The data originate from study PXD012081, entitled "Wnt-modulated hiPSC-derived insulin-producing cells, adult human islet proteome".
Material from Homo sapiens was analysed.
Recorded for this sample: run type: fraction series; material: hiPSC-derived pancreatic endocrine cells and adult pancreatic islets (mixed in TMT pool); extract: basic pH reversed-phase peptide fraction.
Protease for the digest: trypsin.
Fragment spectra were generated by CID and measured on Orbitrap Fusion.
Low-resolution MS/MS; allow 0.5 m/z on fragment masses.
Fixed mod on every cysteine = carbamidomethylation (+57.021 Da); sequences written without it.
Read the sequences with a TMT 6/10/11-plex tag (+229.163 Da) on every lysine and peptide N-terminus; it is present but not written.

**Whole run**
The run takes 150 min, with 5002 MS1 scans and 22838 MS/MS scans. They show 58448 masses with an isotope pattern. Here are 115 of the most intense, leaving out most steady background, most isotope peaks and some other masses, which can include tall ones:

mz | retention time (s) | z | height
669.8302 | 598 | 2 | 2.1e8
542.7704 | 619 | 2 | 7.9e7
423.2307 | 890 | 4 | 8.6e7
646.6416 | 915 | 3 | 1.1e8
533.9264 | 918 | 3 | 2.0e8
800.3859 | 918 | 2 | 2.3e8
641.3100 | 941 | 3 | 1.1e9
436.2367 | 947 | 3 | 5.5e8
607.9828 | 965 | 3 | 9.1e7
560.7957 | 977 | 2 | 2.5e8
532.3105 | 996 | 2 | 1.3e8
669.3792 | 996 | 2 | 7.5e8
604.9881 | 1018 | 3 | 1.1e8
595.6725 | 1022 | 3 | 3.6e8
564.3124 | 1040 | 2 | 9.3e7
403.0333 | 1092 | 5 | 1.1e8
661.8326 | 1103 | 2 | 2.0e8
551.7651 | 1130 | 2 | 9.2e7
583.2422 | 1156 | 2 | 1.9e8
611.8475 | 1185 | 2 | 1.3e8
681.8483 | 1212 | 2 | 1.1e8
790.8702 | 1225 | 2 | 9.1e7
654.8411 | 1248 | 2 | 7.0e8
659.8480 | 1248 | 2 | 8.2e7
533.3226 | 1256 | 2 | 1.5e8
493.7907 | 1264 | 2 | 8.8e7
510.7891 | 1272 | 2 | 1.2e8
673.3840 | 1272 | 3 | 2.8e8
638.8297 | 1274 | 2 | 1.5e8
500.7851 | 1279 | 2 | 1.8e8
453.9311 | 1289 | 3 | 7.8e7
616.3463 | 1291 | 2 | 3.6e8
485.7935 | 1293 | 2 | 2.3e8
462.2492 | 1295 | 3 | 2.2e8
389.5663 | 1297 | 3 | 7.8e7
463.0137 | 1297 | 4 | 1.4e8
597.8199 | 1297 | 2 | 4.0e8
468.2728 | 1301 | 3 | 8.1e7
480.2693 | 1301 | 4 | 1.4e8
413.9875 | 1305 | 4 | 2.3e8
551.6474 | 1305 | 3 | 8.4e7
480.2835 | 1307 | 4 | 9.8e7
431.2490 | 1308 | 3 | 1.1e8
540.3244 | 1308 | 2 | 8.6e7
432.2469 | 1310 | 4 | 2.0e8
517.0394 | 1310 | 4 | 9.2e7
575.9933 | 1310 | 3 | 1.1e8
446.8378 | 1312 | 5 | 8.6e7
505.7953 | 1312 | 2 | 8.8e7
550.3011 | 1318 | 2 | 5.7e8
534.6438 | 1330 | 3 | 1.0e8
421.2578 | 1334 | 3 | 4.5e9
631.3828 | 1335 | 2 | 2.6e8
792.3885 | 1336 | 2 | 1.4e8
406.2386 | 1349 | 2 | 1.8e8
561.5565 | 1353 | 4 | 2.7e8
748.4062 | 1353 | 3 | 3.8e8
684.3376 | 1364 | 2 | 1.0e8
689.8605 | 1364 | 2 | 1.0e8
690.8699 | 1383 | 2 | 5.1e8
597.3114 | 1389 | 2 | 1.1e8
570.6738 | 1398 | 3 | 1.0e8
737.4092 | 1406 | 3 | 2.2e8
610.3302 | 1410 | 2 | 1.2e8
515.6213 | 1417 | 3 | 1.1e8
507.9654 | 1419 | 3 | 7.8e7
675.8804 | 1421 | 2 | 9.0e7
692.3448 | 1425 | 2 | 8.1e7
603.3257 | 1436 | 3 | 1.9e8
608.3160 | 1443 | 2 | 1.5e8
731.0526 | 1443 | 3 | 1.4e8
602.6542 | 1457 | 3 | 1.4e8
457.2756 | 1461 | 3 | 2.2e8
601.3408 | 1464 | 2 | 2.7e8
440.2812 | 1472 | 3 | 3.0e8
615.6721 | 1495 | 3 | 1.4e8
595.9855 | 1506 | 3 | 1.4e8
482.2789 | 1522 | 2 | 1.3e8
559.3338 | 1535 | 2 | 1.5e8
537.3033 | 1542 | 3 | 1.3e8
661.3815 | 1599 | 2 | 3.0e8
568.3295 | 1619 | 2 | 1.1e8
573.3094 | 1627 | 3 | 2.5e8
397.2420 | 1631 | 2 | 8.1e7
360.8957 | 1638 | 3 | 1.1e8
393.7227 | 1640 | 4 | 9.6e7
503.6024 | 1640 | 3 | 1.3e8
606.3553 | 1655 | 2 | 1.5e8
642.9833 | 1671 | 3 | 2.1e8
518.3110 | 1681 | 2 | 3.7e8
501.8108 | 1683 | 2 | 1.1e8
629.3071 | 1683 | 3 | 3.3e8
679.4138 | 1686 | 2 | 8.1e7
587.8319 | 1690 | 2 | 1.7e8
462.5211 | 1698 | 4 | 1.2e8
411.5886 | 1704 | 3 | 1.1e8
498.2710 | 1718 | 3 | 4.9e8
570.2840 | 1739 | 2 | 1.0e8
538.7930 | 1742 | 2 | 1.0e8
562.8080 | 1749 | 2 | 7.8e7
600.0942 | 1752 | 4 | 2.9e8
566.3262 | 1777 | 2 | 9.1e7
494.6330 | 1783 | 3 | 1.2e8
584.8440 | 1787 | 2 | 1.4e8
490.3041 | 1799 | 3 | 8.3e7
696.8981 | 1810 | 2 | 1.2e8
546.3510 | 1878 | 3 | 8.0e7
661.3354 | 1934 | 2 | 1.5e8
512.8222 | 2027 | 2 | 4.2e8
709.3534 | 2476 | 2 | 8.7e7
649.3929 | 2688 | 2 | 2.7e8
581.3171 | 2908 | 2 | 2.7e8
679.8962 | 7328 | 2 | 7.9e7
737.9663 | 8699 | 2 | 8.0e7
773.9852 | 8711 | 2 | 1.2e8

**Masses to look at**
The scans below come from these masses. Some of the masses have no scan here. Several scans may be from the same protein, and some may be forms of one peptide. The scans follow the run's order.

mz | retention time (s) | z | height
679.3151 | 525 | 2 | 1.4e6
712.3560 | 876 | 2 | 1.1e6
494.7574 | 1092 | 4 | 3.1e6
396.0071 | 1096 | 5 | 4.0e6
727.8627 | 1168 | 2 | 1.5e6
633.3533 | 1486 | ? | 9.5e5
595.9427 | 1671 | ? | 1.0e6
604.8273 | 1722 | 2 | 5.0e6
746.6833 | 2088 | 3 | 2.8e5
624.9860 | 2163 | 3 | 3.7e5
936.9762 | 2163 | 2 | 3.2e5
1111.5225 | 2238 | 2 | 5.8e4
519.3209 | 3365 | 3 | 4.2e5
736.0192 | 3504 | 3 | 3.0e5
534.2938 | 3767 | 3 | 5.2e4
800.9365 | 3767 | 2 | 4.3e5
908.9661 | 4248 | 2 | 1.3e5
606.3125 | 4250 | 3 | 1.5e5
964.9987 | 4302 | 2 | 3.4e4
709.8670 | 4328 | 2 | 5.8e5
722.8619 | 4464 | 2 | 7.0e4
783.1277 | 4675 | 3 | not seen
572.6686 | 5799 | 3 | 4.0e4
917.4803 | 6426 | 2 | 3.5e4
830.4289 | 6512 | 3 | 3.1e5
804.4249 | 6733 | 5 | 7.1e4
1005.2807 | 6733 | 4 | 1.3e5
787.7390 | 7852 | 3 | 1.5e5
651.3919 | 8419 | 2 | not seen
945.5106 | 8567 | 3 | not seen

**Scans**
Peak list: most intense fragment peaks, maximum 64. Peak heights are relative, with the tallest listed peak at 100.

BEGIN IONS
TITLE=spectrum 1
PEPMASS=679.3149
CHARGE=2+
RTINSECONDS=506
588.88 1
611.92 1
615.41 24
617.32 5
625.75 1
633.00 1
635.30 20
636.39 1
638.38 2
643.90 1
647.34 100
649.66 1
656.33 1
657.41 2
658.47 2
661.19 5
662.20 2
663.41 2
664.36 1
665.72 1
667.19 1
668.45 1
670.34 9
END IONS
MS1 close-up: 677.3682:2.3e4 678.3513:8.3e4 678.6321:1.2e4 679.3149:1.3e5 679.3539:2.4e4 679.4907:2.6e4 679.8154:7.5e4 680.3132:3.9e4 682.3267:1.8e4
Fragment assignments: precursor-H2O++ (670.34)
Best hit: M(+15.99)NM(+15.99)CSAGVAR
Confidence: 0.60

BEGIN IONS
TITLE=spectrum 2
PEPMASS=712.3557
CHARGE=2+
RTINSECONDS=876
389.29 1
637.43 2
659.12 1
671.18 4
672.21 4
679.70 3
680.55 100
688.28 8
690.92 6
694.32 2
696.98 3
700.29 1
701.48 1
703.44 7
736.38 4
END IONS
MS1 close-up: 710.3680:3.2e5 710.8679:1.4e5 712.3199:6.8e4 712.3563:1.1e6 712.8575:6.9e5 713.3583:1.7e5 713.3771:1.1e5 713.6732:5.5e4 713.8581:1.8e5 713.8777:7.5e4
Fragment assignments: y3 (389.29), b4-NH3 (671.18), b4 (688.28), precursor-H2O++ (703.44), y6 (736.38)
Best hit: TNQDAM(+15.99)ETLR
Confidence: 0.60

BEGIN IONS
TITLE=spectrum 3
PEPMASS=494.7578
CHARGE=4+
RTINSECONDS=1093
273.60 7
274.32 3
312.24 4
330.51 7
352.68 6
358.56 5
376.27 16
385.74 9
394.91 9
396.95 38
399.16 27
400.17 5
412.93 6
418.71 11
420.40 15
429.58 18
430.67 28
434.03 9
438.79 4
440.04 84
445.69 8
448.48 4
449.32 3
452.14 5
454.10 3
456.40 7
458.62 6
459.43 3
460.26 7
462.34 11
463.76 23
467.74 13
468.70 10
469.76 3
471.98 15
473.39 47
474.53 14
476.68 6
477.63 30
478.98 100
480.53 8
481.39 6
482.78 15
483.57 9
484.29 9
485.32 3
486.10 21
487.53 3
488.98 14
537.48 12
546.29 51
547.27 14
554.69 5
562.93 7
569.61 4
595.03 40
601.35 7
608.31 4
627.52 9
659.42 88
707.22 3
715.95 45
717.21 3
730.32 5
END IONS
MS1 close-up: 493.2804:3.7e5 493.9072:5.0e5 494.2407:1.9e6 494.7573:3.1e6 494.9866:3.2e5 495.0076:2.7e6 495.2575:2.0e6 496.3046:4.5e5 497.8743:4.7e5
Fragment assignments: y2 (312.24), y6++ (394.91), b6+++ (396.95), y3 (399.16), y3 iso1 (400.17), b3++ (420.40), b7+++ (440.04), b4++ (463.76), b5++ or y11+++ (537.48), y4 (546.29), y4 iso1 (547.27), b6++ (595.03), y5 or b7++ (659.42), b8++ (715.95)
Best hit: HKDSM(+15.99)DELFSHR
Confidence: 0.99

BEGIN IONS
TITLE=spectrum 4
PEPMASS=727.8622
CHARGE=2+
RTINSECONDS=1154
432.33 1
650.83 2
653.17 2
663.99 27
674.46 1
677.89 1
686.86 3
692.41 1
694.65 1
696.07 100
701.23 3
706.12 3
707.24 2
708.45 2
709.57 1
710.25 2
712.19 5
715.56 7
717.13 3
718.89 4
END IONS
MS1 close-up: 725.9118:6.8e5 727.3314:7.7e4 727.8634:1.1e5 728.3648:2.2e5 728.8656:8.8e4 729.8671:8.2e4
Fragment assignments: precursor-H2O++ (718.89)
Best hit: LEQM(+15.99)M(+15.99)EASVR
Confidence: 0.60

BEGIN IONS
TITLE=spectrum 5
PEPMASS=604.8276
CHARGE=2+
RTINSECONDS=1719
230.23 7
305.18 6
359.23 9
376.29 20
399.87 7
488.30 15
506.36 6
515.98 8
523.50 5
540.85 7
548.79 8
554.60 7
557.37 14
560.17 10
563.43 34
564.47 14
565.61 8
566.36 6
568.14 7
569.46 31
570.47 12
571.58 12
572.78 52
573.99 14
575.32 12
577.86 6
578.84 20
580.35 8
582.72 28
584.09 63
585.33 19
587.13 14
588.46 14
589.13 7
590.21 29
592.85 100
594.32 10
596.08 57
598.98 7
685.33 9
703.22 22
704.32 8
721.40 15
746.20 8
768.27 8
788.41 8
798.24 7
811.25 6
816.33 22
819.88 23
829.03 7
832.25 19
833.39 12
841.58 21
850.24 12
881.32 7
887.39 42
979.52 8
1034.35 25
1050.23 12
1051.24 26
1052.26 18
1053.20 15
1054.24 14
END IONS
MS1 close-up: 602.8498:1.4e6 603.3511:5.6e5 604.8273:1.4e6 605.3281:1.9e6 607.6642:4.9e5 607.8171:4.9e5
Fragment assignments: y2-NH3 (305.18), b1 (359.23), b2 (488.30), y4 (506.36), b3-H2O (584.09), y5-H2O (589.13), y5-NH3 (590.21), precursor-H2O++ (596.08), b4-H2O (685.33), b4 (703.22), y6 (721.40), a5 (788.41), b5-H2O (798.24), b5 (816.33), y7 (850.24), b6 (887.39), b7 (1034.35)
Best hit: EENTIAFR
Confidence: 0.98

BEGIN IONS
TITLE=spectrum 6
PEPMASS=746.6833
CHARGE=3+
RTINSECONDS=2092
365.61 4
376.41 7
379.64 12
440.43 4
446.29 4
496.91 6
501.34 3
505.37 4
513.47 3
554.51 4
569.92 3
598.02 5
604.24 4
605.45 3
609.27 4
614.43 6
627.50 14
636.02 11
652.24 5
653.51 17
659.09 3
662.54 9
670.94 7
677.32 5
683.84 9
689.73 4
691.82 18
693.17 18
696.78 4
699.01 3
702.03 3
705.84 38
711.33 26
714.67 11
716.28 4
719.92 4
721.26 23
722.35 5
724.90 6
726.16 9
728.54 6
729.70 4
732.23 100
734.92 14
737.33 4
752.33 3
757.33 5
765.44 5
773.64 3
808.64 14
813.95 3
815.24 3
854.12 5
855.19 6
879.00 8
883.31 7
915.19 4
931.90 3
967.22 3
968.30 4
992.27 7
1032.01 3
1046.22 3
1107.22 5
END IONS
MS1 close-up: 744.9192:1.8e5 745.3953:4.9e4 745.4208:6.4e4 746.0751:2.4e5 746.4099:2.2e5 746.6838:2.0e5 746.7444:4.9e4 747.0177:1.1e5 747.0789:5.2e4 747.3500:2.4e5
Fragment assignments: y2 (505.37), b11-H2O++ (653.51), b11++ (662.54), b12++ (705.84)
Best hit: AGEGTYALDSESCM(+31.99)EK
Confidence: 0.40

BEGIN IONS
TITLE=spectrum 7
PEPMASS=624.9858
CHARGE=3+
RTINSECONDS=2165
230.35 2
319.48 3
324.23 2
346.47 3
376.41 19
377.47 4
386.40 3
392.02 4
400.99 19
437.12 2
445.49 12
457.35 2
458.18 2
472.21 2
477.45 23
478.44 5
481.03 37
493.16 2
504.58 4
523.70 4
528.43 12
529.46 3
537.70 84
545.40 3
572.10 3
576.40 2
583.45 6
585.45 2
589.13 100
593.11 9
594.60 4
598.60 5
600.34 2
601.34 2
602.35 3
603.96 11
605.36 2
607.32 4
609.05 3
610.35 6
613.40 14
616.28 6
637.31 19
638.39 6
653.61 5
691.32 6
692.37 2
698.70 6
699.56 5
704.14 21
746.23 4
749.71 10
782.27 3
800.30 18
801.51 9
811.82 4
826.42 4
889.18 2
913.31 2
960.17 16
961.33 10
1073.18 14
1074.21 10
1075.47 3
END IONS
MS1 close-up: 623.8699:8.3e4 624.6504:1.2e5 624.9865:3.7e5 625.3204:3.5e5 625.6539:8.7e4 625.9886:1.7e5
Fragment assignments: y1 (376.41), y1 iso1 (377.47), y4++ (400.99), b6++ (445.49), y2 (477.45), y2 iso1 (478.44), b7++ (481.03), b8-H2O++ (528.43), b8++ (537.70), b3 (545.40), y3 (637.31), y3 iso1 (638.39), b10++ (698.70), b11++ (749.71), y4-H2O (782.27), y4 (800.30), b7 (960.17), b7 iso1 (961.33)
Best hit: DAETNEAIYCTK
Confidence: 0.99

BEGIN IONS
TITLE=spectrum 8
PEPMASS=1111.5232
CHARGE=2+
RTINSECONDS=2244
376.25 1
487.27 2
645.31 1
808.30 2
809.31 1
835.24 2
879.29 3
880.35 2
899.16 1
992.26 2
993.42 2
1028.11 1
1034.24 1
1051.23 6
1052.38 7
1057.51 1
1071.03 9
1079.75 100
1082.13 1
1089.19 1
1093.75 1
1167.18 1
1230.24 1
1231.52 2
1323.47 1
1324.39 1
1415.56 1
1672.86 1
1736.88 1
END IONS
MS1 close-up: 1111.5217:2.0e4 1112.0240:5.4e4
Fragment assignments: y1 (376.25), b6 (808.30), b7 (879.29), b8 (992.26), b11 (1323.47)
Best hit: AGEGTYALDSESCM(+15.99)EK
Confidence: 0.90

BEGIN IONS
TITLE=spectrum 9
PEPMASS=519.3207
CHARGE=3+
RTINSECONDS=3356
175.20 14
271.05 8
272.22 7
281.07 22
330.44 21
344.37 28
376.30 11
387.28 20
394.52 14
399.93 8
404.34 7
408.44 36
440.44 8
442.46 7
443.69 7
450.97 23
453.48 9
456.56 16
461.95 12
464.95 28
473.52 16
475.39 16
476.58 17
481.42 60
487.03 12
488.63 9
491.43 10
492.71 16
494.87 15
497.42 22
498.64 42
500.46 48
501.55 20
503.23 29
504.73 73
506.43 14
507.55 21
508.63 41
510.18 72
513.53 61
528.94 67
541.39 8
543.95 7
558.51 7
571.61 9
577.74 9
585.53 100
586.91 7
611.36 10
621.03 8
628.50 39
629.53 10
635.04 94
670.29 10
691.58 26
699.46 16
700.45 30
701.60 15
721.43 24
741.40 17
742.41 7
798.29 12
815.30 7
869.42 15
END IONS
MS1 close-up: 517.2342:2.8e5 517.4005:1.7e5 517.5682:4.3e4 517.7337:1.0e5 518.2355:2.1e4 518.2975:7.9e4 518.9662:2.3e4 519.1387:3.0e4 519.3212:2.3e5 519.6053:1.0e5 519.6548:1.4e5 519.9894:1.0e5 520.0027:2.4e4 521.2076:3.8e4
Fragment assignments: y1 (175.20), b4++ (344.37), y3 (387.28), b5++ (408.44), b2-NH3 (440.44), b6++ (464.95), y4 (500.46), y4 iso1 (501.55), precursor-H2O+++ (513.53), b7++ (528.94), b3-NH3 or y9-H2O++ (541.39), b3 (558.51), b8++ (585.53), y5 (628.50), y5 iso1 (629.53), b9++ (635.04), b10++ (691.58), y6 (741.40), y6 iso1 (742.41), b5 (815.30), y7 (869.42)
Best hit: RATEQLQIVLR
Confidence: 0.98

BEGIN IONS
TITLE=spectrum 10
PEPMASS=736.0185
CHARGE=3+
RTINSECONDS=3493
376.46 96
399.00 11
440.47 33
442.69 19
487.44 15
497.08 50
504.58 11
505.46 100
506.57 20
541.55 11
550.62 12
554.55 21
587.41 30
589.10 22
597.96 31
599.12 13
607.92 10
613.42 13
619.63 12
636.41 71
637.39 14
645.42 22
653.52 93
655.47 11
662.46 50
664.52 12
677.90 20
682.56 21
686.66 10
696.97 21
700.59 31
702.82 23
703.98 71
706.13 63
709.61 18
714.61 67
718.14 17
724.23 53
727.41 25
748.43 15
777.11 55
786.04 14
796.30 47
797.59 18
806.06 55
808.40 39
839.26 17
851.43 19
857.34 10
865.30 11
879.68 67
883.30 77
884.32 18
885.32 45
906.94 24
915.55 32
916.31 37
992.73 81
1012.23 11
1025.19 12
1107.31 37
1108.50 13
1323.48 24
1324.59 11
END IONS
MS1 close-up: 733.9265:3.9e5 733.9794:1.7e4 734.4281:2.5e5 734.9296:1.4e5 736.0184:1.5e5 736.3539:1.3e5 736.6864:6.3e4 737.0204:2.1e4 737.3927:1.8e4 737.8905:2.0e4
Compared with scan 8, this peptide measures about 16.00 Da lighter. The peaks in common include scan 8's b6, b7, b8, b11 and y1.
Fragment assignments: y1 (376.46), y4++ (399.00), b3 or y2-H2O (487.44), b8++ (497.08), y2 (505.46), y2 iso1 (506.57), b9++ (554.55), b10-H2O++ (589.10), b10++ (597.96), y8++ (607.92), y3 (636.41), y3 iso1 (637.39), b5 (645.42), b11-H2O++ (653.52), y9-H2O++ (655.47), b11++ (662.46), y9++ (664.52), b12-H2O++ (696.97), b12++ (706.13), b13-H2O++ (777.11), b13++ (786.04), y4 (796.30), b6 (808.40), b7 (879.68), y5 (883.30), y5 iso1 (884.32), b15-H2O++ (906.94), b15++ (916.31), b8 (992.73), b11 (1323.48), b11 iso1 (1324.59)
Best hit: AGEGTYALDSESCMEK
Confidence: 0.99

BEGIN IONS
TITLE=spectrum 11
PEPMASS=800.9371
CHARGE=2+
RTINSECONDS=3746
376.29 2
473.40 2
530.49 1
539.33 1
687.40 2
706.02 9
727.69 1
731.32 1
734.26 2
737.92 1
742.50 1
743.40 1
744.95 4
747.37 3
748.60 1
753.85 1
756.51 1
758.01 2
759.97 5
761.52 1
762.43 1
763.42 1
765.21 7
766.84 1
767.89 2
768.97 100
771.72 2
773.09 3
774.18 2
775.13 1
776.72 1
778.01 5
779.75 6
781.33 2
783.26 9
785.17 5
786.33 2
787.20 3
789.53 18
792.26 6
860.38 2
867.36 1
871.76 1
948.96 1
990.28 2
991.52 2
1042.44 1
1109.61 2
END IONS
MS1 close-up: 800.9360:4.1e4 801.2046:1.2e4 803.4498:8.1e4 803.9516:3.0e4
Fragment assignments: y7 (1109.61)
Best hit: M(+15.99)DIEQSLYK
Confidence: 0.90

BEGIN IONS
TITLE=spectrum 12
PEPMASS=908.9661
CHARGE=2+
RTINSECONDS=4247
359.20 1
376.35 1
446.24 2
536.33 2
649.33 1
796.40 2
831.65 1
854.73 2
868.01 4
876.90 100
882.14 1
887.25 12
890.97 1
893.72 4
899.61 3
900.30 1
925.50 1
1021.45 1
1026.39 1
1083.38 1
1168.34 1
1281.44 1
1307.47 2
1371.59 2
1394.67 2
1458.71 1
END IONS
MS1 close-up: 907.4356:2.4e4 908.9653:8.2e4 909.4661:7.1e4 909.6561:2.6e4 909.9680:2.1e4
Fragment assignments: y1 (376.35), b2 (446.24), y2 (536.33), y3 (649.33), y4 (796.40), b7 (1021.45)
Best hit: ESPTM(+15.99)TEFLCK
Confidence: 0.90

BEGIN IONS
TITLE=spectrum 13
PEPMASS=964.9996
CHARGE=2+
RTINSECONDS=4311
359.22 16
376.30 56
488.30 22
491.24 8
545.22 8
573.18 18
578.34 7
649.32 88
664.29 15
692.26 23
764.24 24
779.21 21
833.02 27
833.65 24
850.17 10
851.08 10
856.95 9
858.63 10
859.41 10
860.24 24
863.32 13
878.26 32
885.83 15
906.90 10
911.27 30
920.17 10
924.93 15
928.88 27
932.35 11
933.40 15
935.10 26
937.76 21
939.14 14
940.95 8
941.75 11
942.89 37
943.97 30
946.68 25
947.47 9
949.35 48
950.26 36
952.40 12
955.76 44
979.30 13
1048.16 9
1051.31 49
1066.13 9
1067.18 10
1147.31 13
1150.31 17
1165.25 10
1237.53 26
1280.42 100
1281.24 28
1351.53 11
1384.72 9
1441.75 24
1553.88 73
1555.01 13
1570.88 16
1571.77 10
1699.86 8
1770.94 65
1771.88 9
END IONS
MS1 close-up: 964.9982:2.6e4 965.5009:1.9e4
Fragment assignments: b1 or y1-NH3 (359.22), y1 (376.30), b2 (488.30), y2 (491.24), b3 (545.22), y3 (578.34), y4 (649.32), a4 (664.29), b4 (692.26), y5 (764.24), b5 (779.21), b6-H2O (860.24), y6 (863.32), b6 (878.26), y7-H2O (932.35), y7-NH3 (933.40), precursor-H2O++ (955.76), b7 (979.30), y8 (1051.31), y9 (1150.31), y10 (1237.53), b10 (1280.42), b10 iso1 (1281.24), b11 (1351.53), y11 (1384.72), y12 (1441.75), y13 (1570.88), y13 iso1 (1571.77)
Best hit: EEGFSVTSVDASDK
Confidence: 0.99

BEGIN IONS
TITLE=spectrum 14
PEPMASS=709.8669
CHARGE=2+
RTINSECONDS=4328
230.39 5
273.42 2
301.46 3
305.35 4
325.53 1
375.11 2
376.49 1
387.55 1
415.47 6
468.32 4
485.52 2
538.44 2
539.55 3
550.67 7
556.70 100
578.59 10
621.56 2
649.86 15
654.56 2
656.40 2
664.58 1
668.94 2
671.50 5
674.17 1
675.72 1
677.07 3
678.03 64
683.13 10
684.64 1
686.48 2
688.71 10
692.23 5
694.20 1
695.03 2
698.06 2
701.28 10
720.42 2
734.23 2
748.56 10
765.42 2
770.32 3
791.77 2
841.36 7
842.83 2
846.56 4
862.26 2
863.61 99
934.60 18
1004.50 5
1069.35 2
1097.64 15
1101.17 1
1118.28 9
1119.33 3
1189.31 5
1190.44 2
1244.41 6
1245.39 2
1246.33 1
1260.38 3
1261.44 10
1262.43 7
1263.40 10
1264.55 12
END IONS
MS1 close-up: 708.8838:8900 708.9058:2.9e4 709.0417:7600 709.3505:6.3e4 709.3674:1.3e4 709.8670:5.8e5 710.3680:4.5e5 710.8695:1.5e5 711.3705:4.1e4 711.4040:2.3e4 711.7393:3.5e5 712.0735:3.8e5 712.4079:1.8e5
Fragment assignments: b1 (301.46), y2-NH3 (305.35), b2 (415.47), y3-NH3 (468.32), y4-NH3 (539.55), y4 (556.70), b3 (578.59), y5-NH3 (654.56), y5 (671.50), precursor-H2O++ (701.28), b5 (748.56), y6 (770.32), y7 (841.36), b6-NH3 (846.56), b6 (863.61), b7 (934.60), y8 (1004.50), b8 (1097.64)
Best hit: ANYAVDAYFR
Confidence: 0.99

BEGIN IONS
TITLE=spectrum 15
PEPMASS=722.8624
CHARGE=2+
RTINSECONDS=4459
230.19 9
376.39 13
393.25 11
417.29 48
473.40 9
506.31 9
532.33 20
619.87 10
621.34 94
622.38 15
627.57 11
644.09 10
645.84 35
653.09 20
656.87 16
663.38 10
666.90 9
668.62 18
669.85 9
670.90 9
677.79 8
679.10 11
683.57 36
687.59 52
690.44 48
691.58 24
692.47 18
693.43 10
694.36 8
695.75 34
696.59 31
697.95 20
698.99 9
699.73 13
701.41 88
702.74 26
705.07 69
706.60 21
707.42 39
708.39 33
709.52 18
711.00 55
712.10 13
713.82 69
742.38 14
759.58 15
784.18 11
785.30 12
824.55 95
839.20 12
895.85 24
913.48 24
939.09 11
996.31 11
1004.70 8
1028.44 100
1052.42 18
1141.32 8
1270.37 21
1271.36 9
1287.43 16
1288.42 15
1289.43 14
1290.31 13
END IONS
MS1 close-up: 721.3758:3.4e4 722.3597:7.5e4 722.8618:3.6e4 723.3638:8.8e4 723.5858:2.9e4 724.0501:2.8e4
Fragment assignments: b1 (393.25), y3 (417.29), b2 (506.31), y4 (532.33), b3 (621.34), b3 iso1 (622.38), precursor-H2O++ (713.82), y6 (824.55), b5 (913.48), b6 (1028.44), y8 (1052.42)
Best hit: YLDYEDLER
Confidence: 0.99

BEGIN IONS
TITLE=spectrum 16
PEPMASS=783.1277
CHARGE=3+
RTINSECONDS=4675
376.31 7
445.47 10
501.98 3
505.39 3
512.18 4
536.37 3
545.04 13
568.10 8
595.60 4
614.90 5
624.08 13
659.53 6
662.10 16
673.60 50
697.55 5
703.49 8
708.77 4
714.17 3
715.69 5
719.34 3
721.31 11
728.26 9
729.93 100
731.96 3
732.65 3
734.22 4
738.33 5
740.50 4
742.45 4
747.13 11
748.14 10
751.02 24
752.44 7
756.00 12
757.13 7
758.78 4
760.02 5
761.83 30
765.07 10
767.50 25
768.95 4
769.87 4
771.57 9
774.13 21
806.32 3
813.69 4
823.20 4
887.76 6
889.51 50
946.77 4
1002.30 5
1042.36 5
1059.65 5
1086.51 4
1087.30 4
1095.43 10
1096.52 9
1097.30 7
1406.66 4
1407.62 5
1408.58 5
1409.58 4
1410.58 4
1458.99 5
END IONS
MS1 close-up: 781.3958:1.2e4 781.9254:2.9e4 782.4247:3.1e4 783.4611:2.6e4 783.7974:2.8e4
Fragment assignments: y1 (376.31), y6++ (445.47), y7++ (501.98), y2 (505.39), b6++ (545.04), b8++ (624.08), b9++ (673.60), y4-H2O (703.49), y4 (721.31), b10++ (729.93), y6 (889.51), b10 (1458.99)
Best hit: SKVTVDTGVIPASEEK
Confidence: 0.99

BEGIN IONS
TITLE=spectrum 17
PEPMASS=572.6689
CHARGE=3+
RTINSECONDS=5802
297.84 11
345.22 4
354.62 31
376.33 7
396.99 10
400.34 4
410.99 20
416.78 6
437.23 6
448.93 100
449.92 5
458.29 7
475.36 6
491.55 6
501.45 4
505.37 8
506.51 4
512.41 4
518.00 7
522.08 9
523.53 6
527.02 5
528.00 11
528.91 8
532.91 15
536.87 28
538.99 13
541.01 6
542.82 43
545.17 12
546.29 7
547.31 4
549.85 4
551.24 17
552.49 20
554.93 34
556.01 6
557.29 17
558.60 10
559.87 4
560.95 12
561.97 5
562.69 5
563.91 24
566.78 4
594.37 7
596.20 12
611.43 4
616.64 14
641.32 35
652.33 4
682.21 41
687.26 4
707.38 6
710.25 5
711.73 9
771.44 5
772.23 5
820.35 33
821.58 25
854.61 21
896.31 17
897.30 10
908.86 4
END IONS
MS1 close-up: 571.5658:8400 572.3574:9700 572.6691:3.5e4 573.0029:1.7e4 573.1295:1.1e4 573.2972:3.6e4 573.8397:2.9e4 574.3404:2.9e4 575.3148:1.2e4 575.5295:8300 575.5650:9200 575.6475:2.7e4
Fragment assignments: b4++ (297.84), b5++ (354.62), y1 (376.33), b6++ (410.99), y5++ (448.93), b8++ (532.91), b4 (594.37), y3 (652.33), b5 (707.38), b6 (820.35), y5 (896.31), y5 iso1 (897.30)
Best hit: AVGHLIPFM(+15.99)EK
Confidence: 0.95

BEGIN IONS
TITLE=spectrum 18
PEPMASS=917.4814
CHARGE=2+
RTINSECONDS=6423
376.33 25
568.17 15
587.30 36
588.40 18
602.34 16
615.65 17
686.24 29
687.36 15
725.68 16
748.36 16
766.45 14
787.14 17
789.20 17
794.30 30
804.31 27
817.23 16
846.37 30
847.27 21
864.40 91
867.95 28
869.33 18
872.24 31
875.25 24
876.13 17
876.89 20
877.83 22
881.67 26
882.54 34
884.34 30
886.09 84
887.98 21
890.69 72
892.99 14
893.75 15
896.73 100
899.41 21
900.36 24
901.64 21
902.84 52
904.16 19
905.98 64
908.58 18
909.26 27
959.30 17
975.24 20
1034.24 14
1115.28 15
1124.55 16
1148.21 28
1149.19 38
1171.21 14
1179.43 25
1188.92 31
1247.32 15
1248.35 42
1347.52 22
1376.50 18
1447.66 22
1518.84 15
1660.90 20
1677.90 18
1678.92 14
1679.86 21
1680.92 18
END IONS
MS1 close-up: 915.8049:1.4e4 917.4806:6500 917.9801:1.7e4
Fragment assignments: b4 (587.30), b4 iso1 (588.40), y5 (602.34), b5 (686.24), b5 iso1 (687.36), b6 (846.37), b6 iso1 (847.27), y7 (875.25), y7 iso1 (876.13), precursor-H2O++ (908.58), b7 (959.30), y9 (1148.21), y10 (1247.32)
Best hit: SAAQVCLCLGQLER
Confidence: 0.90

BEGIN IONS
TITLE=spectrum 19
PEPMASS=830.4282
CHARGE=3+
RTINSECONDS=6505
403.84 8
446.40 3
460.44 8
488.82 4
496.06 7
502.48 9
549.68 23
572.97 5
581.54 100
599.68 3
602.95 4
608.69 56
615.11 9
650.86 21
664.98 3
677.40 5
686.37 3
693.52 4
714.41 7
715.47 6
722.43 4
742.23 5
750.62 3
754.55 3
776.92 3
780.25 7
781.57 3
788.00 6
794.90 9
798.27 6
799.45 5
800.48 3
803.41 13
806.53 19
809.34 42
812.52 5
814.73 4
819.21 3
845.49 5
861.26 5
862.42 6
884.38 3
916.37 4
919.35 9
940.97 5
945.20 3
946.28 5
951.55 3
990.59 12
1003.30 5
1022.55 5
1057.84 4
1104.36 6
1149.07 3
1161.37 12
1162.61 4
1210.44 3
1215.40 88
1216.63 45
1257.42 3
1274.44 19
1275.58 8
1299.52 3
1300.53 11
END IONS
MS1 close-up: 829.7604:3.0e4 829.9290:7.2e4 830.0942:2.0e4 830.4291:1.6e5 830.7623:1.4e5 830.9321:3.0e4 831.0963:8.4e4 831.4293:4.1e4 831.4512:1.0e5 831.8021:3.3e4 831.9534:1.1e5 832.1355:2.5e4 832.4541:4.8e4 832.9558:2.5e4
Fragment assignments: y9++ (502.48), b9++ (581.54), y11++ (608.69), y12++ (664.98), b11++ (686.37), y6 (722.43), b15++ (884.38), y8 (916.37), b6 (919.35), b16++ (940.97), b7 (990.59), y9 (1003.30), b17++ (1022.55), b8 (1104.36), b9 (1161.37), y11 (1215.40), b10 (1274.44), b10 iso1 (1275.58)
Best hit: M(+15.99)TAQELANGIPDSGHLYASIR
Confidence: 0.99

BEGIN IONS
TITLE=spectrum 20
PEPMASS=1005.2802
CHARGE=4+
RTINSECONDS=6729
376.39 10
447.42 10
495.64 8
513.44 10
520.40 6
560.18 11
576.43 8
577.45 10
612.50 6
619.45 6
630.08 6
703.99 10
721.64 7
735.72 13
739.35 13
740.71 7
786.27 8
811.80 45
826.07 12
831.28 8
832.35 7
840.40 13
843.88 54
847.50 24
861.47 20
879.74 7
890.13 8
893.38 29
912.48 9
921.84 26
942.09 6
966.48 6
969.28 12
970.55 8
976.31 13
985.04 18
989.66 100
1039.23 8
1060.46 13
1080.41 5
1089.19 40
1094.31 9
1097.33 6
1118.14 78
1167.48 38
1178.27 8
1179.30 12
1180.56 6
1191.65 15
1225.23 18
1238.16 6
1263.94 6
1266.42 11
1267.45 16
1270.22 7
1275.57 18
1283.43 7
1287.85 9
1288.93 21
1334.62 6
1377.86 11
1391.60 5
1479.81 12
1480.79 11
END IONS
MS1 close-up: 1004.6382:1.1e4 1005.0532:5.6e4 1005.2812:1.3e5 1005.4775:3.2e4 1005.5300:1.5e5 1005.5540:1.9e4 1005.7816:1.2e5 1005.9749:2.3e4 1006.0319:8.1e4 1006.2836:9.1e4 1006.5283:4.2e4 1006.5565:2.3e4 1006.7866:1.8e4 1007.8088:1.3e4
Fragment assignments: y1 (376.39), y2 (447.42), b4++ (495.64), b5++ (560.18), y3 (576.43), b8++ (735.72), y4 (739.35), b9++ (786.27), y5 (840.40), b10++ (843.88), b12++ (921.84), y6 (969.28), y13++ (976.31), b4 (989.66), b22+++ (1060.46), y15++ (1089.19), y7 (1097.33), y17++ (1167.48), b16++ (1270.22), y19++ (1275.57), y9 (1283.43), y11 (1479.81), y11 iso1 (1480.79)
Best hit: CKLEEM(+15.99)GFTDVGPENKPVSVQETYEAK
Confidence: 0.99

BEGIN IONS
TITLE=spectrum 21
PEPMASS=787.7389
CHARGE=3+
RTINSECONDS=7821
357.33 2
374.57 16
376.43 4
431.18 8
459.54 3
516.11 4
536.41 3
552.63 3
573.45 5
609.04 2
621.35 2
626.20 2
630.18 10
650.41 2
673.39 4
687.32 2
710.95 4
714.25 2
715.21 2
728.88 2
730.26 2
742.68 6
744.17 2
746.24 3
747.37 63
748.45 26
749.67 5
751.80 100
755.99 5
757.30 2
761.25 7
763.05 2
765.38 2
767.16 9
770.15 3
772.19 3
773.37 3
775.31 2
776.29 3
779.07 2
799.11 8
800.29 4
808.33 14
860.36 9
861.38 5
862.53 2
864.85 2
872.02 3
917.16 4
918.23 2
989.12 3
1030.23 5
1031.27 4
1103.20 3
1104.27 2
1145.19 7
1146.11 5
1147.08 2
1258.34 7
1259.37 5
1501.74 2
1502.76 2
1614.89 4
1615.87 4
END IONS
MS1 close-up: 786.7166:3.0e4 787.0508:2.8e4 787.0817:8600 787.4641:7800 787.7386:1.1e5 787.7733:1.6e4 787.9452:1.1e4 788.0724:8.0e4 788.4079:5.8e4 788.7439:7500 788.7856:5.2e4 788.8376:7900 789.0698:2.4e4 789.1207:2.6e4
Fragment assignments: y4++ (374.57), y5++ (431.18), b9++ (630.18), y4 (747.37), y4 iso1 (748.45), b11++ (751.80), b5-H2O (770.15), b12-H2O++ or b12-NH3++ (799.11), b12++ (808.33), y5 (860.36), y5 iso1 (861.38), b6 (917.16), b6 iso1 (918.23), y6 (989.12), b7 (1030.23), b7 iso1 (1031.27), y7 (1103.20), y7 iso1 (1104.27), b8 (1145.19), b8 iso1 (1146.11), b9 (1258.34), b9 iso1 (1259.37)
Best hit: SDLQDELDINELPNCK
Confidence: 0.99

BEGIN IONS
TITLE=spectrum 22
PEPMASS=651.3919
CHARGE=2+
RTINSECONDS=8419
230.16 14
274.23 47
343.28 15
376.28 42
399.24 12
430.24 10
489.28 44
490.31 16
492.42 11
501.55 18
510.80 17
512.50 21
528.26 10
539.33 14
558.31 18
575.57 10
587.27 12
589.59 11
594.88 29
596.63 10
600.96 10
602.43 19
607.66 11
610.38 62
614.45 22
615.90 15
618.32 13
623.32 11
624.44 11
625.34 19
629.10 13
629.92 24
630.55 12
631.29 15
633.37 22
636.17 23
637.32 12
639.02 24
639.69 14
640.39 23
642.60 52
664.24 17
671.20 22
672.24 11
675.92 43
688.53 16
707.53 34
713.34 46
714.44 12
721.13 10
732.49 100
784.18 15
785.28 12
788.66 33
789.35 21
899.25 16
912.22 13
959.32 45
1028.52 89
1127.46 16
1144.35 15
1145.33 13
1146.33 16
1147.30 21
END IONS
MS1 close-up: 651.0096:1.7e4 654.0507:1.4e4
Fragment assignments: y2 (274.23), b1 (343.28), b2 (430.24), b4 (614.45), precursor-H2O++ (642.60), b5 (713.34), b5 iso1 (714.44), y8 (959.32), b7 (1028.52), b8 (1127.46)
Best hit: LSALVWEVR
Confidence: 0.99

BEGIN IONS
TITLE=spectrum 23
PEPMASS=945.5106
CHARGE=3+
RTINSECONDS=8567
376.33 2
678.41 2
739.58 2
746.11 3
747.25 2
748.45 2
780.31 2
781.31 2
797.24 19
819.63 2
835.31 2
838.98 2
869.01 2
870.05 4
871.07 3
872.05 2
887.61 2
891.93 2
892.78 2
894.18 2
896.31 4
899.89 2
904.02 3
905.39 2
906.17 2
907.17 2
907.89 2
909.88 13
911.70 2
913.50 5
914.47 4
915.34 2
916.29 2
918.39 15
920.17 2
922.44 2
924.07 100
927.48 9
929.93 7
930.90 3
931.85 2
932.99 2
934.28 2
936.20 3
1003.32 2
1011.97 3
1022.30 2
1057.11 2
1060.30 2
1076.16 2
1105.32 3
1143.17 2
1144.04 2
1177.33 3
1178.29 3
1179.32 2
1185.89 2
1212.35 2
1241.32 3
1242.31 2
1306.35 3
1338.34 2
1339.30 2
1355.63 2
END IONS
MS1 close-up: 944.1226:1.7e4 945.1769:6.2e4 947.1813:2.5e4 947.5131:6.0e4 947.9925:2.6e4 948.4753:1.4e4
Fragment assignments: b7 (797.24), y8-H2O (918.39), y8 (936.20), y11 (1241.32), y11 iso1 (1242.31)
Best hit: GLVGAVARPTGGIVDM(+15.99)ASSTFQGIQR at M+1
Confidence: 0.30
Other contenders: QFRELPDSVPQECTVRIYIVR 0.20

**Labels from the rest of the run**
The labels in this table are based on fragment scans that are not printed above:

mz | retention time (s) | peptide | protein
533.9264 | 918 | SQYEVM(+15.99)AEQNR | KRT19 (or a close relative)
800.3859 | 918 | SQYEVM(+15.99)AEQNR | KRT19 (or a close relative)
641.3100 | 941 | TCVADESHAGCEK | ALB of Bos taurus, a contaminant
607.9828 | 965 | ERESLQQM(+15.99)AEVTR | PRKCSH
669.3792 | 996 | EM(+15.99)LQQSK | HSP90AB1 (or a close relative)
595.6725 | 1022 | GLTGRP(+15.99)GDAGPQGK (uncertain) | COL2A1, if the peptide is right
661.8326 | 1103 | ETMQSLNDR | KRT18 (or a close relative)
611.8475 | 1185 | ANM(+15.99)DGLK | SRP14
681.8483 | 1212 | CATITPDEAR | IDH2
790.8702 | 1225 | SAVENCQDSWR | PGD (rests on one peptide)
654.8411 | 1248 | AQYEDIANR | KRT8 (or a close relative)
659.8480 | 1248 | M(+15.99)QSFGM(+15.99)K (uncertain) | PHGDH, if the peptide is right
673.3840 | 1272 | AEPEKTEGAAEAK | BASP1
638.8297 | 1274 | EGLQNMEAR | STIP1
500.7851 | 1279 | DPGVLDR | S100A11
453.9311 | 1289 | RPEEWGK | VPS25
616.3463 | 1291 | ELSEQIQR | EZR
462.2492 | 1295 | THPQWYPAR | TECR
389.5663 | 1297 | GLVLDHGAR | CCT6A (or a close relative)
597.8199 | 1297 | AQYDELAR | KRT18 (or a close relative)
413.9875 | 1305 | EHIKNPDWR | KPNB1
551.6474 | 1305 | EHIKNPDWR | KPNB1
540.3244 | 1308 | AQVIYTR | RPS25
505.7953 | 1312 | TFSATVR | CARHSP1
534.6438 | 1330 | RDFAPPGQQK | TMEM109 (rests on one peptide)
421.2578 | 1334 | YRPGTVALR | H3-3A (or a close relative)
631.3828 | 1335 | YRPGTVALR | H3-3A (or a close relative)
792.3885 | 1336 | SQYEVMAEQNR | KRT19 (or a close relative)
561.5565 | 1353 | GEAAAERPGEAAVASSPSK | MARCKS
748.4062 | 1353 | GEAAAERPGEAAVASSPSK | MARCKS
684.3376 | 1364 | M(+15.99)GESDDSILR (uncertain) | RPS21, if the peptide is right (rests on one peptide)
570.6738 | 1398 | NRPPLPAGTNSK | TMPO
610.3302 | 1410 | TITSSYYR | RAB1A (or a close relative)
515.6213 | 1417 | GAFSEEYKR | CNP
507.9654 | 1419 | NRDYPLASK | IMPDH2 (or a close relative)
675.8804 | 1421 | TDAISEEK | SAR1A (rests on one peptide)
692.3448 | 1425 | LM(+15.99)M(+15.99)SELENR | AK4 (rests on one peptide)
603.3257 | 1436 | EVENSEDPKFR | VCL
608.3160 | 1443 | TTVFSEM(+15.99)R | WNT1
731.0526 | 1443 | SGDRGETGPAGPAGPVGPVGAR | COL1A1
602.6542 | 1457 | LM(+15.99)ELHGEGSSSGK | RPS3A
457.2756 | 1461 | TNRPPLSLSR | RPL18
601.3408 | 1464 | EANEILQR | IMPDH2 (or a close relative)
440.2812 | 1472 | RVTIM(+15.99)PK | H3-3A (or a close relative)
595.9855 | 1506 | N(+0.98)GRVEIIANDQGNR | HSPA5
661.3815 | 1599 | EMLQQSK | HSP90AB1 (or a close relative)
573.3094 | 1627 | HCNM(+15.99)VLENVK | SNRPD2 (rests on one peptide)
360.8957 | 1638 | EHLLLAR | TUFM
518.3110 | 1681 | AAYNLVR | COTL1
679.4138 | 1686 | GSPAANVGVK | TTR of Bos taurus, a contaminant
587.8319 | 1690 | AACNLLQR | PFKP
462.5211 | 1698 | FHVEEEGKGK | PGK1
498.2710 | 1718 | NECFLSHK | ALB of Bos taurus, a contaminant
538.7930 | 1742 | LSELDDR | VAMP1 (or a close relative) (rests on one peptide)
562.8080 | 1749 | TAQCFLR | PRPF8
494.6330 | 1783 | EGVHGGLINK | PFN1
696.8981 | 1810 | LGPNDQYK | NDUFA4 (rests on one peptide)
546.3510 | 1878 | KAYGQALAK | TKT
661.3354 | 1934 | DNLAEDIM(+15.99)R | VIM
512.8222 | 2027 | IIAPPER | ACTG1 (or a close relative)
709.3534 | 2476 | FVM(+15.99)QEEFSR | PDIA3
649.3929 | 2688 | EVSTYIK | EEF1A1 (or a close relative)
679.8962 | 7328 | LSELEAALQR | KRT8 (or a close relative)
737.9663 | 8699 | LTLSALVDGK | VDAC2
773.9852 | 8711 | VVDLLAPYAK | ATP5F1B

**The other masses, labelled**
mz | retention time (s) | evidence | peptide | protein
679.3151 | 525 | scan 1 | M(+15.99)NM(+15.99)CSAGVAR (uncertain) | MTR, if the peptide is right
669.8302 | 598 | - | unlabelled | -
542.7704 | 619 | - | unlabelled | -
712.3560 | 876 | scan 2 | TNQDAM(+15.99)ETLR (uncertain) | PARD3, if the peptide is right
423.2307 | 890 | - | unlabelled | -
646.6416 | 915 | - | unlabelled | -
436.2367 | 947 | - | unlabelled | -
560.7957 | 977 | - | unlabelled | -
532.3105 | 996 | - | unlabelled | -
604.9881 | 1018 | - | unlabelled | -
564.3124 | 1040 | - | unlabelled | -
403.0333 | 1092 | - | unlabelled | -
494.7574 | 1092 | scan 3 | HKDSM(+15.99)DELFSHR | MACF1
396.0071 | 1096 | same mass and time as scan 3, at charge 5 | HKDSM(+15.99)DELFSHR | MACF1
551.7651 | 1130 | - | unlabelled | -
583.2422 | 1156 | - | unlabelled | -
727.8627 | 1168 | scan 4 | LEQM(+15.99)M(+15.99)EASVR (uncertain) | VPS13C, if the peptide is right
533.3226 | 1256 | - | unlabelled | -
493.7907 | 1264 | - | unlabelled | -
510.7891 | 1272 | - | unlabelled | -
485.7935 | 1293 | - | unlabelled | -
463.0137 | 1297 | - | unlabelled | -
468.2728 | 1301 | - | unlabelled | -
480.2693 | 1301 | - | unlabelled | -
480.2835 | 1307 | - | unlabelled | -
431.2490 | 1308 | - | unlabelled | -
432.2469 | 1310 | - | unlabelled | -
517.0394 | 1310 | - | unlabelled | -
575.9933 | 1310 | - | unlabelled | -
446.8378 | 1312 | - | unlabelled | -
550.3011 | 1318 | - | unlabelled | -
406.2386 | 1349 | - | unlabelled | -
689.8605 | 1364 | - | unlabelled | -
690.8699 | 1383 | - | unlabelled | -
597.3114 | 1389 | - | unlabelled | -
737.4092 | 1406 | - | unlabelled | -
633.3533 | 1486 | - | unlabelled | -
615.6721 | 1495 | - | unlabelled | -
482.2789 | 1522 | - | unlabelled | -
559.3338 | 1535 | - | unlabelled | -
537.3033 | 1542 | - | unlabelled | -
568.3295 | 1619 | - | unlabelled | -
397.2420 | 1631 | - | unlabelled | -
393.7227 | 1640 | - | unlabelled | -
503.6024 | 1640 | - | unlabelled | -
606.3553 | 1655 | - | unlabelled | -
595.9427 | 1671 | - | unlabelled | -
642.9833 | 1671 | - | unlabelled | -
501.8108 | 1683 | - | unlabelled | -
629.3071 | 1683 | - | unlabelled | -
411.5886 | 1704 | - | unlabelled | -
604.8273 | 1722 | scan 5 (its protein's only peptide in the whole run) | EENTIAFR | MCOLN1 (rests on one peptide)
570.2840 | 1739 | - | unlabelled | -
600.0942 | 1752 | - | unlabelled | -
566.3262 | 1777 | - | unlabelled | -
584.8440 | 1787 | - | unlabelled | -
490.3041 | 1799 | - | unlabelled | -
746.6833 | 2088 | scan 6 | AGEGTYALDSESCM(+31.99)EK (only a guess) | PES1, if the peptide is right
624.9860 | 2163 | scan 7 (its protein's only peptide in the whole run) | DAETNEAIYCTK | RALGAPA1 (rests on one peptide)
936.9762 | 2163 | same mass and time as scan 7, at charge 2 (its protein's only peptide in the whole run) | DAETNEAIYCTK | RALGAPA1 (rests on one peptide)
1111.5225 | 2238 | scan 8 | AGEGTYALDSESCM(+15.99)EK | PES1
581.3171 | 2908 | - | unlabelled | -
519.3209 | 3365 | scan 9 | RATEQLQIVLR | IPO4
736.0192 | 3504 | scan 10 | AGEGTYALDSESCMEK | PES1
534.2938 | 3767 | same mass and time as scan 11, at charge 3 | M(+15.99)DIEQSLYK | SMARCA1
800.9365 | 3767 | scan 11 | M(+15.99)DIEQSLYK | SMARCA1
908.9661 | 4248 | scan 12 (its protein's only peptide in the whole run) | ESPTM(+15.99)TEFLCK | AGPAT5 (rests on one peptide)
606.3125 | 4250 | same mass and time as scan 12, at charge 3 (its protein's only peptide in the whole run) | ESPTM(+15.99)TEFLCK | AGPAT5 (rests on one peptide)
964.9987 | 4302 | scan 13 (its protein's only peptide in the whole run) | EEGFSVTSVDASDK | GNMT (rests on one peptide)
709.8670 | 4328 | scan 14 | ANYAVDAYFR | SMARCA1 (or a close relative)
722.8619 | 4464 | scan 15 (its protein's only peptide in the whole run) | YLDYEDLER | KDM4C (rests on one peptide)
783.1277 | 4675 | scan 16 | SKVTVDTGVIPASEEK | EIF5B
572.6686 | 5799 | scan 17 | AVGHLIPFM(+15.99)EK | MTR
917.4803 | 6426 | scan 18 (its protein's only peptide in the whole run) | SAAQVCLCLGQLER | BAZ2A (rests on one peptide)
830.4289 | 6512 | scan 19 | M(+15.99)TAQELANGIPDSGHLYASIR | PITRM1
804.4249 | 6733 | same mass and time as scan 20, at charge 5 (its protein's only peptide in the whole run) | CKLEEM(+15.99)GFTDVGPENKPVSVQETYEAK | SEPTIN10 (rests on one peptide)
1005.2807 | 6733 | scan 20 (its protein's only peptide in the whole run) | CKLEEM(+15.99)GFTDVGPENKPVSVQETYEAK | SEPTIN10 (rests on one peptide)
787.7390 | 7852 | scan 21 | SDLQDELDINELPNCK | PPP4R1
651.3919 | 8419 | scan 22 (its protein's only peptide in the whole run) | LSALVWEVR | BRWD1 (rests on one peptide)
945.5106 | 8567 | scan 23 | GLVGAVARPTGGIVDM(+15.99)ASSTFQGIQR at M+1 (only a guess) | VPS13C, if the peptide is right

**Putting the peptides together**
- Scans 11 and 14: 2 peptides of SWI/SNF-related matrix-associated actin-dependent regulator of chromatin subfamily A member 1 (SMARCA1, P28370). These scans cover residues 708-716 and 743-752 of its 1042 residues. 1 of the peptides could also come from a close relative.